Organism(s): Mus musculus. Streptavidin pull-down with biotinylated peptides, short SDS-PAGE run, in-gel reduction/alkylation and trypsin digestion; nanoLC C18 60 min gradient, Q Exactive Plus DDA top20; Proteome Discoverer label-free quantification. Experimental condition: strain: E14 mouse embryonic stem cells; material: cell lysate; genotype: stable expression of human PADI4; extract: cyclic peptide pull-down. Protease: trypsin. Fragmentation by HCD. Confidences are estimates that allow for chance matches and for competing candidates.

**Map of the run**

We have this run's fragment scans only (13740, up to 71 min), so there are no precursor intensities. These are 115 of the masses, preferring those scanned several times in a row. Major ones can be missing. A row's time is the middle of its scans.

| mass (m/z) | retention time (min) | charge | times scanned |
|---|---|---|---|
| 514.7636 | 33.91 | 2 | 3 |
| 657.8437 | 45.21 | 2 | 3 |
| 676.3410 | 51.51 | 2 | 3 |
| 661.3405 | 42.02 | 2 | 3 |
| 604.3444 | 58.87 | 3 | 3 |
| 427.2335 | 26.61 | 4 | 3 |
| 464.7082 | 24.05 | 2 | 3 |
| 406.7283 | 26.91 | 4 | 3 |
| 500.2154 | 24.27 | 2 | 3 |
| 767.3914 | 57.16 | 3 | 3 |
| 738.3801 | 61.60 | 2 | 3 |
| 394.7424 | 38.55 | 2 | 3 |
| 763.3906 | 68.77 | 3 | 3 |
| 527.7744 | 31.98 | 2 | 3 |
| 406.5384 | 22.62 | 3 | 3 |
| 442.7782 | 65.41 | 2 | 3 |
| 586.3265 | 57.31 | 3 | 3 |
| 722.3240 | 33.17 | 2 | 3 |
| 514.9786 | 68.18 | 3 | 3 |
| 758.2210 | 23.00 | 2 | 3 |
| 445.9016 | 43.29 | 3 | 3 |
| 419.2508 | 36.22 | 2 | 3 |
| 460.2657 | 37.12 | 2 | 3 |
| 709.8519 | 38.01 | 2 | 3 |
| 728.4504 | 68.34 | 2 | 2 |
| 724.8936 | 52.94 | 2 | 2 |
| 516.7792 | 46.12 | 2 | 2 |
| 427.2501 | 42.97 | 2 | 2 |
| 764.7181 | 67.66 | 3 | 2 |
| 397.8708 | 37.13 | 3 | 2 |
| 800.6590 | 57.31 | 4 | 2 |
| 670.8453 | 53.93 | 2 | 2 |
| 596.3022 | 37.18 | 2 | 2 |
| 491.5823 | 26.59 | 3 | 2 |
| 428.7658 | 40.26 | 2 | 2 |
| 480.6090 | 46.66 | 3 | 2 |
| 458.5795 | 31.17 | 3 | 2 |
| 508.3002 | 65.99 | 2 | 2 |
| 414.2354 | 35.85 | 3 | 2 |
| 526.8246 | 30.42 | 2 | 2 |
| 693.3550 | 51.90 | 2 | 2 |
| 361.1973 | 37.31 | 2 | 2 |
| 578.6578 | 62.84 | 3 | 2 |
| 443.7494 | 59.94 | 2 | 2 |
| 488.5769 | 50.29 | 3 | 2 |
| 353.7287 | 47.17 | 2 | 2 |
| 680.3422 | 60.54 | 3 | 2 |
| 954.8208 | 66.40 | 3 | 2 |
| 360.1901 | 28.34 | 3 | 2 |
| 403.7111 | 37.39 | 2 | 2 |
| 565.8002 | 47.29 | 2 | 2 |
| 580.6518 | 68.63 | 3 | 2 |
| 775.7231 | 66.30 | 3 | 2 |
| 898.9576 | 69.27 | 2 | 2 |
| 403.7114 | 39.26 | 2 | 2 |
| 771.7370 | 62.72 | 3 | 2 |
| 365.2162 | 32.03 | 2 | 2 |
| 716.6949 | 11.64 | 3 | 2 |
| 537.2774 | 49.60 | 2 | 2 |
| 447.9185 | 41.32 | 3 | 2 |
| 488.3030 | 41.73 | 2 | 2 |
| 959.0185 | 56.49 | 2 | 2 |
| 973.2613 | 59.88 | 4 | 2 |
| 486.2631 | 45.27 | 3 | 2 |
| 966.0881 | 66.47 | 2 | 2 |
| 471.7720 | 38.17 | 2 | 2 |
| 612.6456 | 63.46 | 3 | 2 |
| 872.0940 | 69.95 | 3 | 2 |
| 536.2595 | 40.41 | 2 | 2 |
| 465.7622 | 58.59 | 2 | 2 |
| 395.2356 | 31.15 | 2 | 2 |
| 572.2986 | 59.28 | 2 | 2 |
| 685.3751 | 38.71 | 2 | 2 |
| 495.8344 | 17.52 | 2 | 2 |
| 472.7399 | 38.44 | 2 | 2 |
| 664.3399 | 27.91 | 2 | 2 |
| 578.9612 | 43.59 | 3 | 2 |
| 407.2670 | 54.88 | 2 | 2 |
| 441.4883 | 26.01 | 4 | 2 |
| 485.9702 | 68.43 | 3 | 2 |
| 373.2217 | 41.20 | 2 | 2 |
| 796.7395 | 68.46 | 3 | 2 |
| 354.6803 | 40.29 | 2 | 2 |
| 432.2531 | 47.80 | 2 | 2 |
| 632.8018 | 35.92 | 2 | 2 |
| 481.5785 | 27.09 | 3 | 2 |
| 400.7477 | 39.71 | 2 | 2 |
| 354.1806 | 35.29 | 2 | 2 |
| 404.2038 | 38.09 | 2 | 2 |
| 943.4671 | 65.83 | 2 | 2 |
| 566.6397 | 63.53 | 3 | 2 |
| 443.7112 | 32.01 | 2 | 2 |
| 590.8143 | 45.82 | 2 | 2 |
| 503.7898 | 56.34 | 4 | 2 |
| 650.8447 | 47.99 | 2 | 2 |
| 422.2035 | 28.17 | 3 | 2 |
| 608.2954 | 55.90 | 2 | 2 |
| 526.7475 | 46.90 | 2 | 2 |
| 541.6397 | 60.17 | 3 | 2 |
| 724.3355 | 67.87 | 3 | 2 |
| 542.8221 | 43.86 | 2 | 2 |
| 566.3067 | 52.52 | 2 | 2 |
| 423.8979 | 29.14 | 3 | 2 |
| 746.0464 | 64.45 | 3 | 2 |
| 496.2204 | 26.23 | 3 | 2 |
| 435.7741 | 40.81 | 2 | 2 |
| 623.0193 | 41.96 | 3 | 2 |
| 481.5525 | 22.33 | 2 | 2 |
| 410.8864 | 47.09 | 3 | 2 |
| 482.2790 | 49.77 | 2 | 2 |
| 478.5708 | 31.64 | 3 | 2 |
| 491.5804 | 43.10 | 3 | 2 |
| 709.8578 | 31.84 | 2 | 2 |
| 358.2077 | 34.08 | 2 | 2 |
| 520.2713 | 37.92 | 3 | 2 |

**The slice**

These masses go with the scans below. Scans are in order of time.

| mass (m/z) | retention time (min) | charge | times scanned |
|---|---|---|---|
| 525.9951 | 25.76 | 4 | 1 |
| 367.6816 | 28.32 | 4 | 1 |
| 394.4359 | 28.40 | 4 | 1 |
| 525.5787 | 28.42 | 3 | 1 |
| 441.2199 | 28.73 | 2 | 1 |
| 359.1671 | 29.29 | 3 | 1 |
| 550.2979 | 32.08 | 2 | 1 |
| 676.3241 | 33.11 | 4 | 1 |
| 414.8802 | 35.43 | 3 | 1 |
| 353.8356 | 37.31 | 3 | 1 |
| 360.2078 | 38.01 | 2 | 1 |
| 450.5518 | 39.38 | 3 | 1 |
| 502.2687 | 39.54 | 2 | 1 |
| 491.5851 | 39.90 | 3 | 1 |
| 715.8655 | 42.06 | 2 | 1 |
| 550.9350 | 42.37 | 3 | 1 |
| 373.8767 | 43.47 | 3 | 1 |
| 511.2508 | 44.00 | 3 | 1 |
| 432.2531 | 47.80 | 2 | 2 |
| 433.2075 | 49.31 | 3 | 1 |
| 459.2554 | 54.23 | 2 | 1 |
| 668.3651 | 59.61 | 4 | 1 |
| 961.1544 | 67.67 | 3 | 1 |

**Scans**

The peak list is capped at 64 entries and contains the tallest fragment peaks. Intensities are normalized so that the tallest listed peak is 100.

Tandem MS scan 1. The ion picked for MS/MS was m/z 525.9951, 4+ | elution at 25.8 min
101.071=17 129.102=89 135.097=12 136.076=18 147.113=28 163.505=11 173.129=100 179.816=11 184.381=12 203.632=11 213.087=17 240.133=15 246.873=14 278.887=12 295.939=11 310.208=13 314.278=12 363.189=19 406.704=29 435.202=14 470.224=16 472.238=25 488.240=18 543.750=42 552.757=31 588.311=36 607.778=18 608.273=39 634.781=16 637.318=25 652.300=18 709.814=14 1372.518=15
Interpreted peaks: y1 = 147.113, y5 = 588.311, y6++ = 363.189, y7++ = 406.704, y8++ = 488.240, y9++ = 552.757, y11++ = 652.300, b4 = 472.238, b8++ = 435.202, y1-H2O = 129.102, y9-H2O++ = 543.750, y10-H2O++ = 607.778, y10-NH3++ = 608.273, internal PD = 213.087, internal KDEP = 470.224, immonium Q = 101.071, immonium Y = 136.076
Ranked matches:
1) VKDEPDNAQEYSHGQQQK	confident, 99%

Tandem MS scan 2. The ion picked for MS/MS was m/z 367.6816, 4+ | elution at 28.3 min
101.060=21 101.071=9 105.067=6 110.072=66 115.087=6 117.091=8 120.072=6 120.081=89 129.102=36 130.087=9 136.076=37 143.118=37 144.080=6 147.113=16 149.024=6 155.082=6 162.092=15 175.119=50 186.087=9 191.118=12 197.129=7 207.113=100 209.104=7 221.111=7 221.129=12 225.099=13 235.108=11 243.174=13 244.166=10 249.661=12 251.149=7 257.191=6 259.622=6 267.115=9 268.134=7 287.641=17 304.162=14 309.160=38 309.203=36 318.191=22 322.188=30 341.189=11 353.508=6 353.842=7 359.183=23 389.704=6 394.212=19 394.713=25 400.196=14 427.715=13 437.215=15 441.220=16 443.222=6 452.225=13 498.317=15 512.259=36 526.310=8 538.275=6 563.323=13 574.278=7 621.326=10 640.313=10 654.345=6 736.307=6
Interpreted peaks: y1 = 175.119, y2 = 304.162, y3 = 441.220, y3++ = 221.111, y4 = 512.259, y5 = 640.313, y9++ = 538.275, y9+++ = 359.183, y11++++ = 309.160, b2 = 235.108, b11-NH3++ = 574.278, a2 = 207.113, immonium Q = 101.071, immonium H = 110.072, immonium F = 120.081
Ranked matches:
1) SFASHGQLQAHER	confident, 99%

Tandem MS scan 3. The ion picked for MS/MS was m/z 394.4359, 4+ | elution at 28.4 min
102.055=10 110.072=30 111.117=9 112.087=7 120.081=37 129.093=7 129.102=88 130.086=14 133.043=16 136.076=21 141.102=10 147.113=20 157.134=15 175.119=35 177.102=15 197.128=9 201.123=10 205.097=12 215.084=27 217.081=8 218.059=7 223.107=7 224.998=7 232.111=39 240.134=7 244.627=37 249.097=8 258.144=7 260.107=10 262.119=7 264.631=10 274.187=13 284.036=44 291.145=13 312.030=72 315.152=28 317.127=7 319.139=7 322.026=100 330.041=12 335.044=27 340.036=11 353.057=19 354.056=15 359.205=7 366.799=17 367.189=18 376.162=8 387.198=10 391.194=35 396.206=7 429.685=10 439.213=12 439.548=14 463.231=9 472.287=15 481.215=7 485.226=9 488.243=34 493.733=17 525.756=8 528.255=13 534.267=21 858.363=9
Interpreted peaks: y1 = 175.119, y3 = 391.194, y4 = 528.255, y4++ = 264.631, y5++ = 315.152, y7 = 858.363, y7++ = 429.685, y8++ = 493.733, y9+++ = 367.189, y11+++ = 439.213, b2 = 260.107, y8-NH3++ = 485.226, a1 = 133.043, a2 = 232.111, immonium E = 102.055, immonium H = 110.072, immonium R-NH3 = 112.087, y11+++ 13C = 439.548
Ranked matches:
1) C[Carbamidomethyl]VTDIKNDTHSER	confident, 99%

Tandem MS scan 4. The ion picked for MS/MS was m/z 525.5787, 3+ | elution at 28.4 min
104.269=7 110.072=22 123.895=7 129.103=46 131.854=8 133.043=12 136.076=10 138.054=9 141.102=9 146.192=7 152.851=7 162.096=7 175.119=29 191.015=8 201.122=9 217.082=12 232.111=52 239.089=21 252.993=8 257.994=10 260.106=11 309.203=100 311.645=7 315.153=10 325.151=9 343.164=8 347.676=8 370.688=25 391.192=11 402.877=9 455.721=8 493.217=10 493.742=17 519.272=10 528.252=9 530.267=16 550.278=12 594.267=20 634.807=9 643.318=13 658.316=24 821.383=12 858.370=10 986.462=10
The same neutral mass as scan 3, at another charge and at about the same time. Recurring here: scan 3's b2, y1, y3, y4, y5++ and y7.
Interpreted peaks: y1 = 175.119, y3 = 391.192, y4 = 528.252, y5++ = 315.153, y7 = 858.370, y8 = 986.462, y9++ = 550.278, y11++ = 658.316, b2 = 260.106, a1 = 133.043, a2 = 232.111, immonium H = 110.072
Ranked matches:
1) C[Carbamidomethyl]VTDIKNDTHSER	confident, 99%

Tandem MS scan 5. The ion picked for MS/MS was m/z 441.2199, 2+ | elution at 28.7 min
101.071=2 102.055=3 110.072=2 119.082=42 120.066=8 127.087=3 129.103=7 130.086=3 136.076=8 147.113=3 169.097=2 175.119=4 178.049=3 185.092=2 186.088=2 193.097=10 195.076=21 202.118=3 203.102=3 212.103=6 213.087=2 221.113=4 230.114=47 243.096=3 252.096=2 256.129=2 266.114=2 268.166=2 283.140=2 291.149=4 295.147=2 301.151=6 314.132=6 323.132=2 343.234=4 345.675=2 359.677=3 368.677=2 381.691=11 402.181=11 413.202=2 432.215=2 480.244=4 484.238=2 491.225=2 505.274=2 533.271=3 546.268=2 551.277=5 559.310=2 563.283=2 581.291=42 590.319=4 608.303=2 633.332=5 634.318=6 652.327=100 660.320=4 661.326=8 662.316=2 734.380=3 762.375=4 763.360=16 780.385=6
Interpreted peaks: y1 = 147.113, y6 = 652.327, y7 = 780.385, b2 = 230.114, y1-H2O = 129.103, y1-NH3 = 130.086, y6-H2O = 634.318, y7-H2O = 762.375, y7-NH3 = 763.360, y7-H2O++ = 381.691, b2-H2O = 212.103, b2-NH3 = 213.087, a2 = 202.118, precursor-H2O++ = 432.215, internal PS = 185.092, immonium Q = 101.071, immonium Y = 136.076
Ranked matches:
1) TQPSYSAK	leaning, 80%

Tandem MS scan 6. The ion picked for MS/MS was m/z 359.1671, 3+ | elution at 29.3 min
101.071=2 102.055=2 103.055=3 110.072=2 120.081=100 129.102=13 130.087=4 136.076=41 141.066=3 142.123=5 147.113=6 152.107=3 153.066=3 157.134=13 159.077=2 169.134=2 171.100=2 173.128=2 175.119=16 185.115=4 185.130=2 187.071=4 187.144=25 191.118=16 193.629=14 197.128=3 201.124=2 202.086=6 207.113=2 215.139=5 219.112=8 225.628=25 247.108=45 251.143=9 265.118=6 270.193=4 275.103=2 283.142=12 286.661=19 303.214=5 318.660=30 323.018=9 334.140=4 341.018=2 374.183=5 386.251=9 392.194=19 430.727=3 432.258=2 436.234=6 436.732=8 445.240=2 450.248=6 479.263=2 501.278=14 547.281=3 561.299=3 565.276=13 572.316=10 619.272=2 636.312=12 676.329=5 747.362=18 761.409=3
Interpreted peaks: y1 = 175.119, y2 = 303.214, y3 = 450.248, y3++ = 225.628, y4 = 565.276, y4++ = 283.142, y5 = 636.312, y5++ = 318.660, y6++ = 392.194, y3-CH4SO = 386.251, y3-CH4SO++ = 193.629, y4-CH4SO = 501.278, y4-CH4SO++ = 251.143, y5-CH4SO = 572.316, y5-CH4SO++ = 286.661, b2-H2O = 275.103, a1 = 102.055, a2 = 265.118, internal AD-CO = 159.077, internal AD = 187.071, internal FA-CO = 191.118, internal FA = 219.112, internal FAD = 334.140, immonium F = 120.081, immonium Y = 136.076
Ranked matches:
1) EYFADM[Oxidation]KR	confident, 99%

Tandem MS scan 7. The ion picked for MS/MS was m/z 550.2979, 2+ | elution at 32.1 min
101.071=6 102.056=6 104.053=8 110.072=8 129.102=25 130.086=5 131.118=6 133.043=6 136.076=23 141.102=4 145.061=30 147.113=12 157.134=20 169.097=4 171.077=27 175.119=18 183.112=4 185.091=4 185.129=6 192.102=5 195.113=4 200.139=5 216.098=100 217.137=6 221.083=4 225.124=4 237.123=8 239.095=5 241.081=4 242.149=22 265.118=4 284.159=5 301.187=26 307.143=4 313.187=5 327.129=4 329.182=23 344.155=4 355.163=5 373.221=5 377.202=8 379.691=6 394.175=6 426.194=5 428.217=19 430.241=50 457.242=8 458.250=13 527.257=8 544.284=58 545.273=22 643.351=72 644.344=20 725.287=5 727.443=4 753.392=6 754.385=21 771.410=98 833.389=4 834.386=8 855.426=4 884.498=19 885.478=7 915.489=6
Interpreted peaks: y1 = 175.119, y3 = 373.221, y4 = 430.241, y5 = 544.284, y6 = 643.351, y7 = 771.410, y8 = 884.498, b2 = 145.061, b3 = 216.098, b4 = 329.182, b5 = 457.242, y5-NH3 = 527.257, y7-NH3 = 754.385, y7-H2O++ = 377.202, a4 = 301.187, internal AI-CO = 157.134, internal AI = 185.129, internal IQ = 242.149, internal AIQ = 313.187, immonium Q = 101.071
Ranked matches:
1) SGAIQVNGPTR	confident, 99%

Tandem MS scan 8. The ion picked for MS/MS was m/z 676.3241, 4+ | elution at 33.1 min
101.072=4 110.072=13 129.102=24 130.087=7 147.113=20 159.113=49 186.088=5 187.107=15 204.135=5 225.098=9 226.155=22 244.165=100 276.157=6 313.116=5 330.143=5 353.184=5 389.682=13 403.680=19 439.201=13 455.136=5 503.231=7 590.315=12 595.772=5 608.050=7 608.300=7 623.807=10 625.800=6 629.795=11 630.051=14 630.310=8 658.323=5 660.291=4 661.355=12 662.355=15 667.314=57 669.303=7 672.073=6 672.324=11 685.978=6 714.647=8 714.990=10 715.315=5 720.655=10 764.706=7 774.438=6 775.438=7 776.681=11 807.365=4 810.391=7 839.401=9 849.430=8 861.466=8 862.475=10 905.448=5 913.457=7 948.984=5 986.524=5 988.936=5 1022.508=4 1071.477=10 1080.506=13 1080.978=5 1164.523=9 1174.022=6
Interpreted peaks: y1 = 147.113, y2 = 244.165, y15++ = 849.430, y16++ = 913.457, y17++ = 948.984, y21+++ = 764.706, y22+++ = 810.391, y22++++ = 608.050, y23+++ = 839.401, b2 = 187.107, b7 = 669.303, b8++ = 403.680, b9++ = 439.201, b10++ = 503.231, b12++ = 595.772, b13++ = 660.291, b20+++ = 720.655, y1-H2O = 129.102, y1-NH3 = 130.087, y2-H2O = 226.155, b20-H2O++ = 1071.477, b22-H2O++ = 1164.523, a2 = 159.113, precursor-NH3++++ = 672.073, internal NA = 186.088, internal SH = 225.098, immonium Q = 101.072, immonium H = 110.072, y22++++ 13C = 608.300, precursor-NH3++++ 13C = 672.324
Ranked matches:
1) SVSHGSNHAQNAEEQRNEPSVSIPK	confident, 99%

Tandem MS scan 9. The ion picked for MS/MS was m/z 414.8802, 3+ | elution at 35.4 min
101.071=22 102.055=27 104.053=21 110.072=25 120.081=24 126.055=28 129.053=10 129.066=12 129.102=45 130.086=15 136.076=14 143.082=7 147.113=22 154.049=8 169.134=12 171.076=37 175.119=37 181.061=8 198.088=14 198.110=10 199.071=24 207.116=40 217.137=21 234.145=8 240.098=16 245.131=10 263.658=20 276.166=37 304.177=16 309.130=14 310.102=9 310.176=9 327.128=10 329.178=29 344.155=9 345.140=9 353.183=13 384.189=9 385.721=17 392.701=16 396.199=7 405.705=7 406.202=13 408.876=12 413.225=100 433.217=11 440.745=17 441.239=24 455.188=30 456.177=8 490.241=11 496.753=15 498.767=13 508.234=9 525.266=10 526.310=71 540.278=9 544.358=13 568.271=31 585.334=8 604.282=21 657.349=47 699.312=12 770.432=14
Interpreted peaks: y1 = 175.119, y2 = 276.166, y3 = 413.225, y3++ = 207.116, y4 = 526.310, y4++ = 263.658, y5 = 657.349, y5++ = 329.178, y6 = 770.432, y6++ = 385.721, b3 = 345.140, y3-NH3 = 396.199, y3-H2O++ = 198.110, y7-H2O++ = 440.745, y7-NH3++ = 441.239, b2-H2O = 198.088, b2-NH3 = 199.071, b3-H2O = 327.128, b4-H2O = 455.188, b4-NH3 = 456.177, b5-H2O = 568.271, b6-H2O = 699.312, a1 = 101.071, precursor-H2O+++ = 408.876, internal LM-CO = 217.137, internal LM = 245.131, immonium E = 102.055, immonium M = 104.053, immonium H = 110.072
Ranked matches:
1) QSEQLMIHTR	confident, 99%

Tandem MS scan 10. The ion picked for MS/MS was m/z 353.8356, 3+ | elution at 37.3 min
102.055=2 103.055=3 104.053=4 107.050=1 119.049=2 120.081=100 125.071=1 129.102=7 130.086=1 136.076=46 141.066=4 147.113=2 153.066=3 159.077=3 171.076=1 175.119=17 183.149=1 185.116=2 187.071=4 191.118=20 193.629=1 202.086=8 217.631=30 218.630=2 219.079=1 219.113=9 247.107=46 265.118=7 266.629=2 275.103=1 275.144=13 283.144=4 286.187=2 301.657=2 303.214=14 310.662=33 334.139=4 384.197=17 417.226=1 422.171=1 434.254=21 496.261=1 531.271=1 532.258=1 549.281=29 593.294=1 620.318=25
Against scan 6, the neutral mass is about 15.99 Da lighter. The peaks in common include scan 6's y1 and y2. Moved by the same mass, divided by the ion's charge: that scan's y3 to 434.254, y3++ to 217.631, y4 to 549.281, y4++ to 275.144, y5 to 620.318.
Interpreted peaks: y1 = 175.119, y2 = 303.214, y3 = 434.254, y3++ = 217.631, y4 = 549.281, y4++ = 275.144, y5 = 620.318, y5++ = 310.662, y6++ = 384.197, y2-NH3 = 286.187, y3-NH3 = 417.226, y4-H2O = 531.271, y4-NH3 = 532.258, y4-NH3++ = 266.629, y5-H2O++ = 301.657, b2-H2O = 275.103, b3-H2O = 422.171, a1 = 102.055, a2 = 265.118, internal AD-CO = 159.077, internal AD = 187.071, internal FA-CO = 191.118, internal FA = 219.113, internal FAD = 334.139, immonium M = 104.053, immonium F = 120.081, immonium Y = 136.076
Ranked matches:
1) EYFADMKR	confident, 99%

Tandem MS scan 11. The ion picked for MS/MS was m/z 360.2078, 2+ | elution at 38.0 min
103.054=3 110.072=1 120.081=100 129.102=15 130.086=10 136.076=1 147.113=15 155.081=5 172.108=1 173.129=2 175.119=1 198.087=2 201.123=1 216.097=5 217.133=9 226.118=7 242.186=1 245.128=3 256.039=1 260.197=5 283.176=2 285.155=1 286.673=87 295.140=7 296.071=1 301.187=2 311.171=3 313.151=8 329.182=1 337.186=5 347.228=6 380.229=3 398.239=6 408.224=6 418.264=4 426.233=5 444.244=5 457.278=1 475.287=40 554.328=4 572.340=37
Interpreted peaks: y1 = 147.113, y2 = 260.197, y3 = 347.228, y4 = 418.264, y5 = 475.287, y6 = 572.340, y6++ = 286.673, b2 = 245.128, y1-H2O = 129.102, y1-NH3 = 130.086, y2-H2O = 242.186, y4-NH3++ = 201.123, y5-H2O = 457.278, y6-H2O = 554.328, a2 = 217.133, internal PG = 155.081, internal GAS-H2O = 198.087, internal GAS = 216.097, internal PGA = 226.118, internal PGAS = 313.151, internal GASL = 329.182, internal PGASL = 426.233, immonium F = 120.081
Ranked matches:
1) FPGASLK	confident, 99%

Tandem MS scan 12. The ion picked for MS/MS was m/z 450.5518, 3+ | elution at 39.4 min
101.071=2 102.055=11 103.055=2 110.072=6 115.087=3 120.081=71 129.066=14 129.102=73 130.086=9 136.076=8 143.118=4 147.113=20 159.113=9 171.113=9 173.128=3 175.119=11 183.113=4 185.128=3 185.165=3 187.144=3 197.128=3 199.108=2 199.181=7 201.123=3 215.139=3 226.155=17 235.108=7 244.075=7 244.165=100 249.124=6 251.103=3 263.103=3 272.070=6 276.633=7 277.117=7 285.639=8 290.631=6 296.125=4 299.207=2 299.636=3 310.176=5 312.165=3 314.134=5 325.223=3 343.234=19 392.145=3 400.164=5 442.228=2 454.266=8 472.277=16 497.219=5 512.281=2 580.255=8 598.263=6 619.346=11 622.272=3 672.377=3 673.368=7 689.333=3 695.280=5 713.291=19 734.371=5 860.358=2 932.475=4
Interpreted peaks: y1 = 147.113, y2 = 244.165, y3 = 343.234, y4 = 472.277, y5 = 619.346, y5++ = 310.176, y6 = 734.371, y8 = 932.475, y1-H2O = 129.102, y1-NH3 = 130.086, y2-H2O = 226.155, y3-H2O = 325.223, y4-H2O = 454.266, b2-H2O = 272.070, b3-H2O = 400.164, b4-H2O = 497.219, b5-H2O = 598.263, b5-H2O++ = 299.636, b6-H2O = 713.291, b7-H2O = 860.358, a1 = 102.055, internal PT-CO = 171.113, internal VP = 197.128, internal PT = 199.108, internal DF-CO = 235.108, internal FE-CO = 249.124, internal DF = 263.103, internal FE = 277.117, internal PTD-H2O = 296.125, internal PTD = 314.134, internal DFE = 392.145, internal KPTD = 442.228, immonium F = 120.081
Ranked matches:
1) EC[Carbamidomethyl]KPTDFEVPK	confident, 99%

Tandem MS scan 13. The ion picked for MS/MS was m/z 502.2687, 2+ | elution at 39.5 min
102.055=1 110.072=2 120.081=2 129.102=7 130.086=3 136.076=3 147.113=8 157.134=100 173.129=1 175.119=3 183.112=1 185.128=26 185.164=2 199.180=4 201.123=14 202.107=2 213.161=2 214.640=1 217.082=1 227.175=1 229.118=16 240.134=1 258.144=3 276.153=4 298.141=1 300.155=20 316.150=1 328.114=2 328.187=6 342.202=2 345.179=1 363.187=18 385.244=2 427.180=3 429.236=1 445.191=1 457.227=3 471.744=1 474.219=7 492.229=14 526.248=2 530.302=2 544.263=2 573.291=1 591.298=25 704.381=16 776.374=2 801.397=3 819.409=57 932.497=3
Interpreted peaks: y1 = 147.113, y2 = 276.153, y3 = 363.187, y4 = 492.229, y5 = 591.298, y6 = 704.381, y7 = 819.409, y8 = 932.497, b2 = 185.128, b3 = 300.155, y1-H2O = 129.102, y1-NH3 = 130.086, y2-H2O = 258.144, y3-H2O = 345.179, y4-H2O = 474.219, y5-H2O = 573.291, y7-H2O = 801.397, a2 = 157.134, internal IV-CO = 185.164, internal LD-CO = 201.123, internal IV = 213.161, internal ES = 217.082, internal LD = 229.118, internal VES-H2O = 298.141, internal VES = 316.150, internal DIV = 328.187, internal LDI = 342.202, internal IVES = 429.236, internal VESE = 445.191, internal DIVE = 457.227, immonium E = 102.055
Ranked matches:
1) ALDIVESEK	confident, 99%

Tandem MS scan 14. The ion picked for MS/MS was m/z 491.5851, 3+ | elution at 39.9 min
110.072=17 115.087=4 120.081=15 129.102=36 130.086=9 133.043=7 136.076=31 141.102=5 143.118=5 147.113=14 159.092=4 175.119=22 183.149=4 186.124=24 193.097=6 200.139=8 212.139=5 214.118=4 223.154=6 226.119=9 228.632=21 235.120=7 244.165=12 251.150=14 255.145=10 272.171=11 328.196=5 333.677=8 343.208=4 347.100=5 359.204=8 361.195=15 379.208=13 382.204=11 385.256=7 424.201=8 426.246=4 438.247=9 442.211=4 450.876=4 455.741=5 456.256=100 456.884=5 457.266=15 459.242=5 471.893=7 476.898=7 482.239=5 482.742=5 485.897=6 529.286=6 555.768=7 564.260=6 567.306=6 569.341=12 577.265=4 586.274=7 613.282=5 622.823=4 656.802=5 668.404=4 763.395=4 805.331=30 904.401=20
Interpreted peaks: y1 = 175.119, y2 = 272.171, y3 = 359.204, y4 = 456.256, y4++ = 228.632, y5 = 569.341, y6 = 668.404, b2 = 200.139, b3 = 328.196, b4 = 459.242, b7 = 805.331, b8 = 904.401, y2-NH3 = 255.145, y4-H2O = 438.247, b4-NH3 = 442.211, internal C[Carbamidomethyl]AD = 347.100, immonium C(cam) = 133.043
Ranked matches:
1) KAQMC[Carbamidomethyl]ADVLPSPR	confident, 99%

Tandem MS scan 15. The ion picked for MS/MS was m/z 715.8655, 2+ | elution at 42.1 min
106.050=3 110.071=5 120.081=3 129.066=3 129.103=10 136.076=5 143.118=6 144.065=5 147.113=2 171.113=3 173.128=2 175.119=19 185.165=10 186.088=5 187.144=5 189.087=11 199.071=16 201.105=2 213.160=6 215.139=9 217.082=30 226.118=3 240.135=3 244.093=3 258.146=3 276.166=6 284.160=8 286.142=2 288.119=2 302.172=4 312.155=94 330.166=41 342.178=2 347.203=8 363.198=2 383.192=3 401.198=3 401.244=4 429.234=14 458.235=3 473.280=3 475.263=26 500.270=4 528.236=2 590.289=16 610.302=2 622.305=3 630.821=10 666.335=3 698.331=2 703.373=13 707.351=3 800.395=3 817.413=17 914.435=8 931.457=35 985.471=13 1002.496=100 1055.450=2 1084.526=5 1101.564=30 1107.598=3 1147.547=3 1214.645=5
Interpreted peaks: y1 = 175.119, y2 = 276.166, y3 = 347.203, y4 = 475.263, y5 = 590.289, y6 = 703.373, y7 = 817.413, y8 = 931.457, y9 = 1002.496, y10 = 1101.564, y11 = 1214.645, b2 = 217.082, b3 = 330.166, b4 = 429.234, b5 = 500.270, b10 = 1084.526, y4-NH3 = 458.235, y7-NH3 = 800.395, y8-NH3 = 914.435, y9-NH3 = 985.471, b2-H2O = 199.071, b3-H2O = 312.155, a2 = 189.087, a3 = 302.172, precursor-NH3++ = 707.351, internal VA-CO = 143.118, internal VA = 171.113, internal LV-CO = 185.165, internal AN = 186.088, internal TL-CO = 187.144, internal LV = 213.160, internal TL = 215.139, internal DQ = 244.093, internal NNL = 342.178
Ranked matches:
1) DTLVANNLDQATR	confident, 99%

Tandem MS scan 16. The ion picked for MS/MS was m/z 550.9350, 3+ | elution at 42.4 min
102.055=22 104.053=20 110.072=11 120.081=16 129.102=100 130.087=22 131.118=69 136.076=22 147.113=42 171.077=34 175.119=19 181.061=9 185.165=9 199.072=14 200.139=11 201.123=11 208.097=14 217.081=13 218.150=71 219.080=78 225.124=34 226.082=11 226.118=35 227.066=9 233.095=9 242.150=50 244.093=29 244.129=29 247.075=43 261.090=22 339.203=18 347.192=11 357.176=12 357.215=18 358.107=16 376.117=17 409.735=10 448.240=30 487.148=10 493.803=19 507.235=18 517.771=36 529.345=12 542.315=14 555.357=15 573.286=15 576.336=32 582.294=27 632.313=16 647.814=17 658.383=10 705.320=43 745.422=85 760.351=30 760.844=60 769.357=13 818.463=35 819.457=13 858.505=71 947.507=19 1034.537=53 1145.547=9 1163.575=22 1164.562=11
Interpreted peaks: y1 = 147.113, y2 = 218.150, y3 = 347.192, y4 = 448.240, y5 = 576.336, y7 = 818.463, y7++ = 409.735, y8 = 947.507, y9 = 1034.537, y9++ = 517.771, y10 = 1163.575, y10++ = 582.294, y11++ = 647.814, y12++ = 705.320, y13++ = 769.357, b2 = 242.150, b3 = 357.176, y1-H2O = 129.102, y1-NH3 = 130.087, y2-H2O = 200.139, y2-NH3 = 201.123, y10-H2O++ = 573.286, y13-H2O++ = 760.351, y13-NH3++ = 760.844, b2-NH3 = 225.124, internal ES-H2O = 199.072, internal ES = 217.081, internal DM-CO = 219.080, internal ME-CO = 233.095, internal QD = 244.093, internal DM = 247.075, internal ME = 261.090, internal DME-H2O = 358.107, internal DME = 376.117, immonium E = 102.055, immonium M = 104.053
Ranked matches:
1) IQDMESELEKTEAK	confident, 99%

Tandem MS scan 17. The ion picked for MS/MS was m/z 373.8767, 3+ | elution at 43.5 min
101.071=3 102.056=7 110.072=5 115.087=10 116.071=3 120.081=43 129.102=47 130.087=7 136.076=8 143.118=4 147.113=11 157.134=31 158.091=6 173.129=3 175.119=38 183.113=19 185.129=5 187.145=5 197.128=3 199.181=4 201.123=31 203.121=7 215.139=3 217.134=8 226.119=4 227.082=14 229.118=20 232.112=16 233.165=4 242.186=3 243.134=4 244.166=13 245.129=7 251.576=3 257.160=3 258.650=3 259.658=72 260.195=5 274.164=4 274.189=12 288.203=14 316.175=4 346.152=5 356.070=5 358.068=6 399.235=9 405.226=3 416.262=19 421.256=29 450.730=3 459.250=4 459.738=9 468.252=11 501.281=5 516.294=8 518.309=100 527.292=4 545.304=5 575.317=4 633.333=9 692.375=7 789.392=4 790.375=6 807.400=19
Interpreted peaks: y1 = 175.119, y2 = 288.203, y3 = 416.262, y4 = 545.304, y5 = 692.375, y6 = 807.400, y7++ = 468.252, b2 = 185.129, b5 = 575.317, y1-NH3 = 158.091, y3-NH3 = 399.235, y4-H2O = 527.292, y6-H2O = 789.392, y6-NH3 = 790.375, y7-H2O++ = 459.250, y7-NH3++ = 459.738, a2 = 157.134, immonium Q = 101.071, immonium E = 102.056, immonium F = 120.081
Ranked matches:
1) ALKDFEQLR	confident, 99%

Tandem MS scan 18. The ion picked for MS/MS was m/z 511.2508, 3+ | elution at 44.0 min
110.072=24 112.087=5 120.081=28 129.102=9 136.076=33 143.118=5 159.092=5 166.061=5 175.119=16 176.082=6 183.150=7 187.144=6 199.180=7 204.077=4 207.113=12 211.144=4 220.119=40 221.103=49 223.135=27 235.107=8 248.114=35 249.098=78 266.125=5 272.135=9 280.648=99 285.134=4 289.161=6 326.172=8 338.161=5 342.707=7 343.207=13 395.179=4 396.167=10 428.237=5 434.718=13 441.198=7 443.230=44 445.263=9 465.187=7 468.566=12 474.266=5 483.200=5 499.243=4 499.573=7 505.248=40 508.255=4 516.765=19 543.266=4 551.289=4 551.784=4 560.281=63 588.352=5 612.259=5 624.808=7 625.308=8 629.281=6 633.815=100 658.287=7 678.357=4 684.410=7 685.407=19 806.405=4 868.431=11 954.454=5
Interpreted peaks: y1 = 175.119, y2 = 289.161, y3 = 445.263, y3++ = 223.135, y4++ = 280.648, y5++ = 338.161, y7++ = 443.230, y8++ = 516.765, y10++ = 633.815, y11+++ = 468.566, b2 = 266.125, y2-NH3 = 272.135, y3-NH3 = 428.237, y4-NH3 = 543.266, y5-NH3 = 658.287, y7-NH3 = 868.431, y7-NH3++ = 434.718, y8-NH3++ = 508.255, y10-H2O++ = 624.808, y10-NH3++ = 625.308, b2-H2O = 248.114, b2-NH3 = 249.098, b3-H2O = 395.179, b3-NH3 = 396.167, b4-NH3 = 483.200, b5-H2O = 629.281, b8-H2O = 954.454, precursor-H2O+++ = 505.248, internal PL-CO = 183.150, internal FS-CO = 207.113, internal PL = 211.144, internal FS = 235.107, internal HF = 285.134, internal PLD = 326.172, internal PLDD = 441.198, immonium H = 110.072, immonium R-NH3 = 112.087, immonium F = 120.081
Ranked matches:
1) QHFSFPLDDRNR	confident, 99%

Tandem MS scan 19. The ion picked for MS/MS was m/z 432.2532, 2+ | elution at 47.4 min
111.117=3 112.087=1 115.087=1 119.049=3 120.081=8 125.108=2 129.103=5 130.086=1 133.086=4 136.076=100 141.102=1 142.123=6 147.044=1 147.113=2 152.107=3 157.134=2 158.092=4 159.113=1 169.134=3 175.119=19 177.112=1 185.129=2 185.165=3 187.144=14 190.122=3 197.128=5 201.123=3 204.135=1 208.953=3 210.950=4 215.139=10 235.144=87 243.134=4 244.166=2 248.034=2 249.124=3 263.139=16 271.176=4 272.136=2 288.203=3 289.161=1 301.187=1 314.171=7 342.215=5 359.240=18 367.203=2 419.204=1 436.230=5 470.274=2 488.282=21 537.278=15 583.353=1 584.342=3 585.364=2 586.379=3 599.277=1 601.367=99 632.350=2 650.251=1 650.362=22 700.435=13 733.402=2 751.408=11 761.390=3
Interpreted peaks: y1 = 175.119, y2 = 288.203, y3 = 359.240, y4 = 488.282, y5 = 601.367, y5++ = 301.187, y6 = 700.435, b2 = 263.139, y1-NH3 = 158.092, y2-NH3 = 271.176, y3-NH3 = 342.215, y4-H2O = 470.274, y5-H2O = 583.353, y5-NH3 = 584.342, a2 = 235.144, internal AL-CO = 157.134, internal AL = 185.129, internal LE-CO = 215.139, internal LE = 243.134, internal LEA = 314.171, immonium R-NH3 = 112.087, immonium Y = 136.076
Ranked matches:
1) YVLEALR	confident, 99%

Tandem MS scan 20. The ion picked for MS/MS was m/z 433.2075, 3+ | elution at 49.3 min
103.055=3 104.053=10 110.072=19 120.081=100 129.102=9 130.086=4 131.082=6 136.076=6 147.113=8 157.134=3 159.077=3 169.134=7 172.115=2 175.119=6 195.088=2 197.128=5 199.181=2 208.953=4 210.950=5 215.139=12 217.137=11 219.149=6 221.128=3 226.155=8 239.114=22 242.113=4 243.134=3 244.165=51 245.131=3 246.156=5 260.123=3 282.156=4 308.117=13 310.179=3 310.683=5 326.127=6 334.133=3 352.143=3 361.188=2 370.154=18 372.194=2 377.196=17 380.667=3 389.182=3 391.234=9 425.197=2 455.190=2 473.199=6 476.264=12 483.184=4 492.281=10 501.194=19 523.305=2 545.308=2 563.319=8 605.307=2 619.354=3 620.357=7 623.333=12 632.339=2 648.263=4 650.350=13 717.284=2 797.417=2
Interpreted peaks: y1 = 147.113, y2 = 244.165, y3 = 391.234, y4 = 492.281, y5 = 563.319, y6 = 650.350, y7 = 797.417, b2 = 239.114, b3 = 370.154, b4 = 501.194, b5 = 648.263, y1-H2O = 129.102, y1-NH3 = 130.086, y2-H2O = 226.155, y5-H2O = 545.308, y6-H2O = 632.339, b3-H2O = 352.143, b4-H2O = 483.184, b6-H2O = 717.284, a4 = 473.199, internal SA-CO = 131.082, internal SA = 159.077, internal SAT-H2O = 242.113, internal SAT = 260.123, immonium M = 104.053, immonium H = 110.072, immonium F = 120.081
Ranked matches:
1) HTMMFSATFPK	confident, 99%

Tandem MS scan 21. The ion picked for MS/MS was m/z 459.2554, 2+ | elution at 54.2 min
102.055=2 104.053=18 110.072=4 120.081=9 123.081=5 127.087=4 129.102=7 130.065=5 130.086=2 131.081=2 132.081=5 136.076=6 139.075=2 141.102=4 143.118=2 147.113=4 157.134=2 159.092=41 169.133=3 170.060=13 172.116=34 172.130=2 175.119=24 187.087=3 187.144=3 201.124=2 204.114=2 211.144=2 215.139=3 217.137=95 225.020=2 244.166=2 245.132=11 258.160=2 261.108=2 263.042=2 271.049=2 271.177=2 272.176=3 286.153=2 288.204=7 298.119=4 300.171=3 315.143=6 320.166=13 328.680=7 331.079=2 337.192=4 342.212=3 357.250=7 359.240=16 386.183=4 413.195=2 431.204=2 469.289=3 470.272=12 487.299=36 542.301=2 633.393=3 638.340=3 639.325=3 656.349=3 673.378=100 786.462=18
Interpreted peaks: y1 = 175.119, y2 = 288.204, y3 = 359.240, y4 = 487.299, y5 = 673.378, y5++ = 337.192, y6 = 786.462, b2 = 245.132, y2-NH3 = 271.177, y3-NH3 = 342.212, y4-H2O = 469.289, y4-NH3 = 470.272, y5-NH3 = 656.349, y5-NH3++ = 328.680, a2 = 217.137, internal LW-CO = 272.176, internal LW = 300.171, internal WQ = 315.143, internal WQA = 386.183, immonium M = 104.053, immonium W = 159.092
Ranked matches:
1) MLWQALR	confident, 99%

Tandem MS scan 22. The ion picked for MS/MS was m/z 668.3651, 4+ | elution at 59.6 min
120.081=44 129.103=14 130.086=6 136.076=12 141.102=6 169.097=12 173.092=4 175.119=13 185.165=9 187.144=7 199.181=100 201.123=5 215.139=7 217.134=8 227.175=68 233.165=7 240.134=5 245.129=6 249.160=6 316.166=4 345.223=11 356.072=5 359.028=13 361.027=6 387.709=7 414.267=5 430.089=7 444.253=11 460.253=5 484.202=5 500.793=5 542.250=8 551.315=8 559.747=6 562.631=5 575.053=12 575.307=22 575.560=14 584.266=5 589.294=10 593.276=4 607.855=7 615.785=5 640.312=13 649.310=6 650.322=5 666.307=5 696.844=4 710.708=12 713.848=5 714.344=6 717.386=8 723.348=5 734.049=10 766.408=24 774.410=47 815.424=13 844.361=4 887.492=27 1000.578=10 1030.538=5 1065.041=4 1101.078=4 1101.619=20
Interpreted peaks: y1 = 175.119, y3 = 345.223, y4 = 460.253, y5 = 589.294, y6 = 717.386, y7 = 774.410, y7++ = 387.709, y8 = 887.492, y8++ = 444.253, y9 = 1000.578, y9++ = 500.793, y10 = 1101.619, y10++ = 551.315, y11++ = 607.855, y15+++ = 562.631, y19++ = 1065.041, y20+++ = 734.049, y21+++ = 766.408, y21++++ = 575.053, y22+++ = 815.424, b2 = 227.175, a2 = 199.181, internal PA-CO = 141.102, internal PA = 169.097, internal IT-CO = 187.144, internal IT = 215.139, internal FP-CO = 217.134, internal PAA = 240.134, internal FP = 245.129, internal FPA = 316.166, internal PAAED = 484.202, immonium F = 120.081, y21++++ 13C = 575.307, y21++++ 13C2 = 575.560
Ranked matches:
1) IIFPAAEDKDQDLITIIGKEDAVR	confident, 99%

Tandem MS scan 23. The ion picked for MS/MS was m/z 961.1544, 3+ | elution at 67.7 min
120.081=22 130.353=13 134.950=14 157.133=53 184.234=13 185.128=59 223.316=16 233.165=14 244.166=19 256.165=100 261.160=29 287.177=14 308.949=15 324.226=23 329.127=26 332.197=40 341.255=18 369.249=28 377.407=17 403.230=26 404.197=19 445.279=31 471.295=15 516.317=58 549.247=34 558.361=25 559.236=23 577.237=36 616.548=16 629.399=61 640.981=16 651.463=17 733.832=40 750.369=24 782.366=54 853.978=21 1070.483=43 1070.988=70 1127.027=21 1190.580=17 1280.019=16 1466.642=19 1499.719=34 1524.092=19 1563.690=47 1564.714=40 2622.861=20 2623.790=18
Interpreted peaks: y2 = 244.166, y3 = 404.197, y13++ = 782.366, y18++ = 1070.483, y19++ = 1127.027, b2 = 185.128, b3 = 256.165, b4 = 369.249, b5 = 516.317, b6 = 629.399, y13-CH4SO = 1499.719, y13-CH4SO++ = 750.369, a2 = 157.133, a4 = 341.255, internal LF-CO = 233.165, internal LF = 261.160, internal LLP = 324.226, internal PAC[Carbamidomethyl] = 329.127, internal ALF = 332.197, internal IALF = 445.279, internal FLLP = 471.295, immonium F = 120.081, y18++ 13C = 1070.988
Ranked matches:
1) AIALFLLPAC[Carbamidomethyl]TFPPPHLEDNM[Oxidation]LC[Carbamidomethyl]PK	fairly confident, 90%

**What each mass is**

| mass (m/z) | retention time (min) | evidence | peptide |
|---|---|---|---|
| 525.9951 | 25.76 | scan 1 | VKDEPDNAQEYSHGQQQK |
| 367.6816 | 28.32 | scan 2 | SFASHGQLQAHER |
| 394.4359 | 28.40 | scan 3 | C[Carbamidomethyl]VTDIKNDTHSER |
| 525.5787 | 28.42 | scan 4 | C[Carbamidomethyl]VTDIKNDTHSER |
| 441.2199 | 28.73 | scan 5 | TQPSYSAK (uncertain) |
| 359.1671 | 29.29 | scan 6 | EYFADM[Oxidation]KR |
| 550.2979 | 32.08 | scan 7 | SGAIQVNGPTR |
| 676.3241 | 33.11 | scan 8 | SVSHGSNHAQNAEEQRNEPSVSIPK |
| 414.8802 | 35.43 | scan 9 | QSEQLMIHTR |
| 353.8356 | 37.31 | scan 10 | EYFADMKR |
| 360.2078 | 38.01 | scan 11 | FPGASLK |
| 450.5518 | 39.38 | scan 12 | EC[Carbamidomethyl]KPTDFEVPK |
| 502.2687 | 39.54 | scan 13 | ALDIVESEK |
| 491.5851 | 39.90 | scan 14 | KAQMC[Carbamidomethyl]ADVLPSPR |
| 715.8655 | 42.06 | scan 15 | DTLVANNLDQATR |
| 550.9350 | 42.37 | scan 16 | IQDMESELEKTEAK |
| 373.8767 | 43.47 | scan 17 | ALKDFEQLR |
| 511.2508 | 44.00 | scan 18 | QHFSFPLDDRNR |
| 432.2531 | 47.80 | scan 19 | YVLEALR |
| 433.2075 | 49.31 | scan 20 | HTMMFSATFPK |
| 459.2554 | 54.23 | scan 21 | MLWQALR |
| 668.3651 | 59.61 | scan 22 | IIFPAAEDKDQDLITIIGKEDAVR |
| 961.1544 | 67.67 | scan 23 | AIALFLLPAC[Carbamidomethyl]TFPPPHLEDNM[Oxidation]LC[Carbamidomethyl]PK |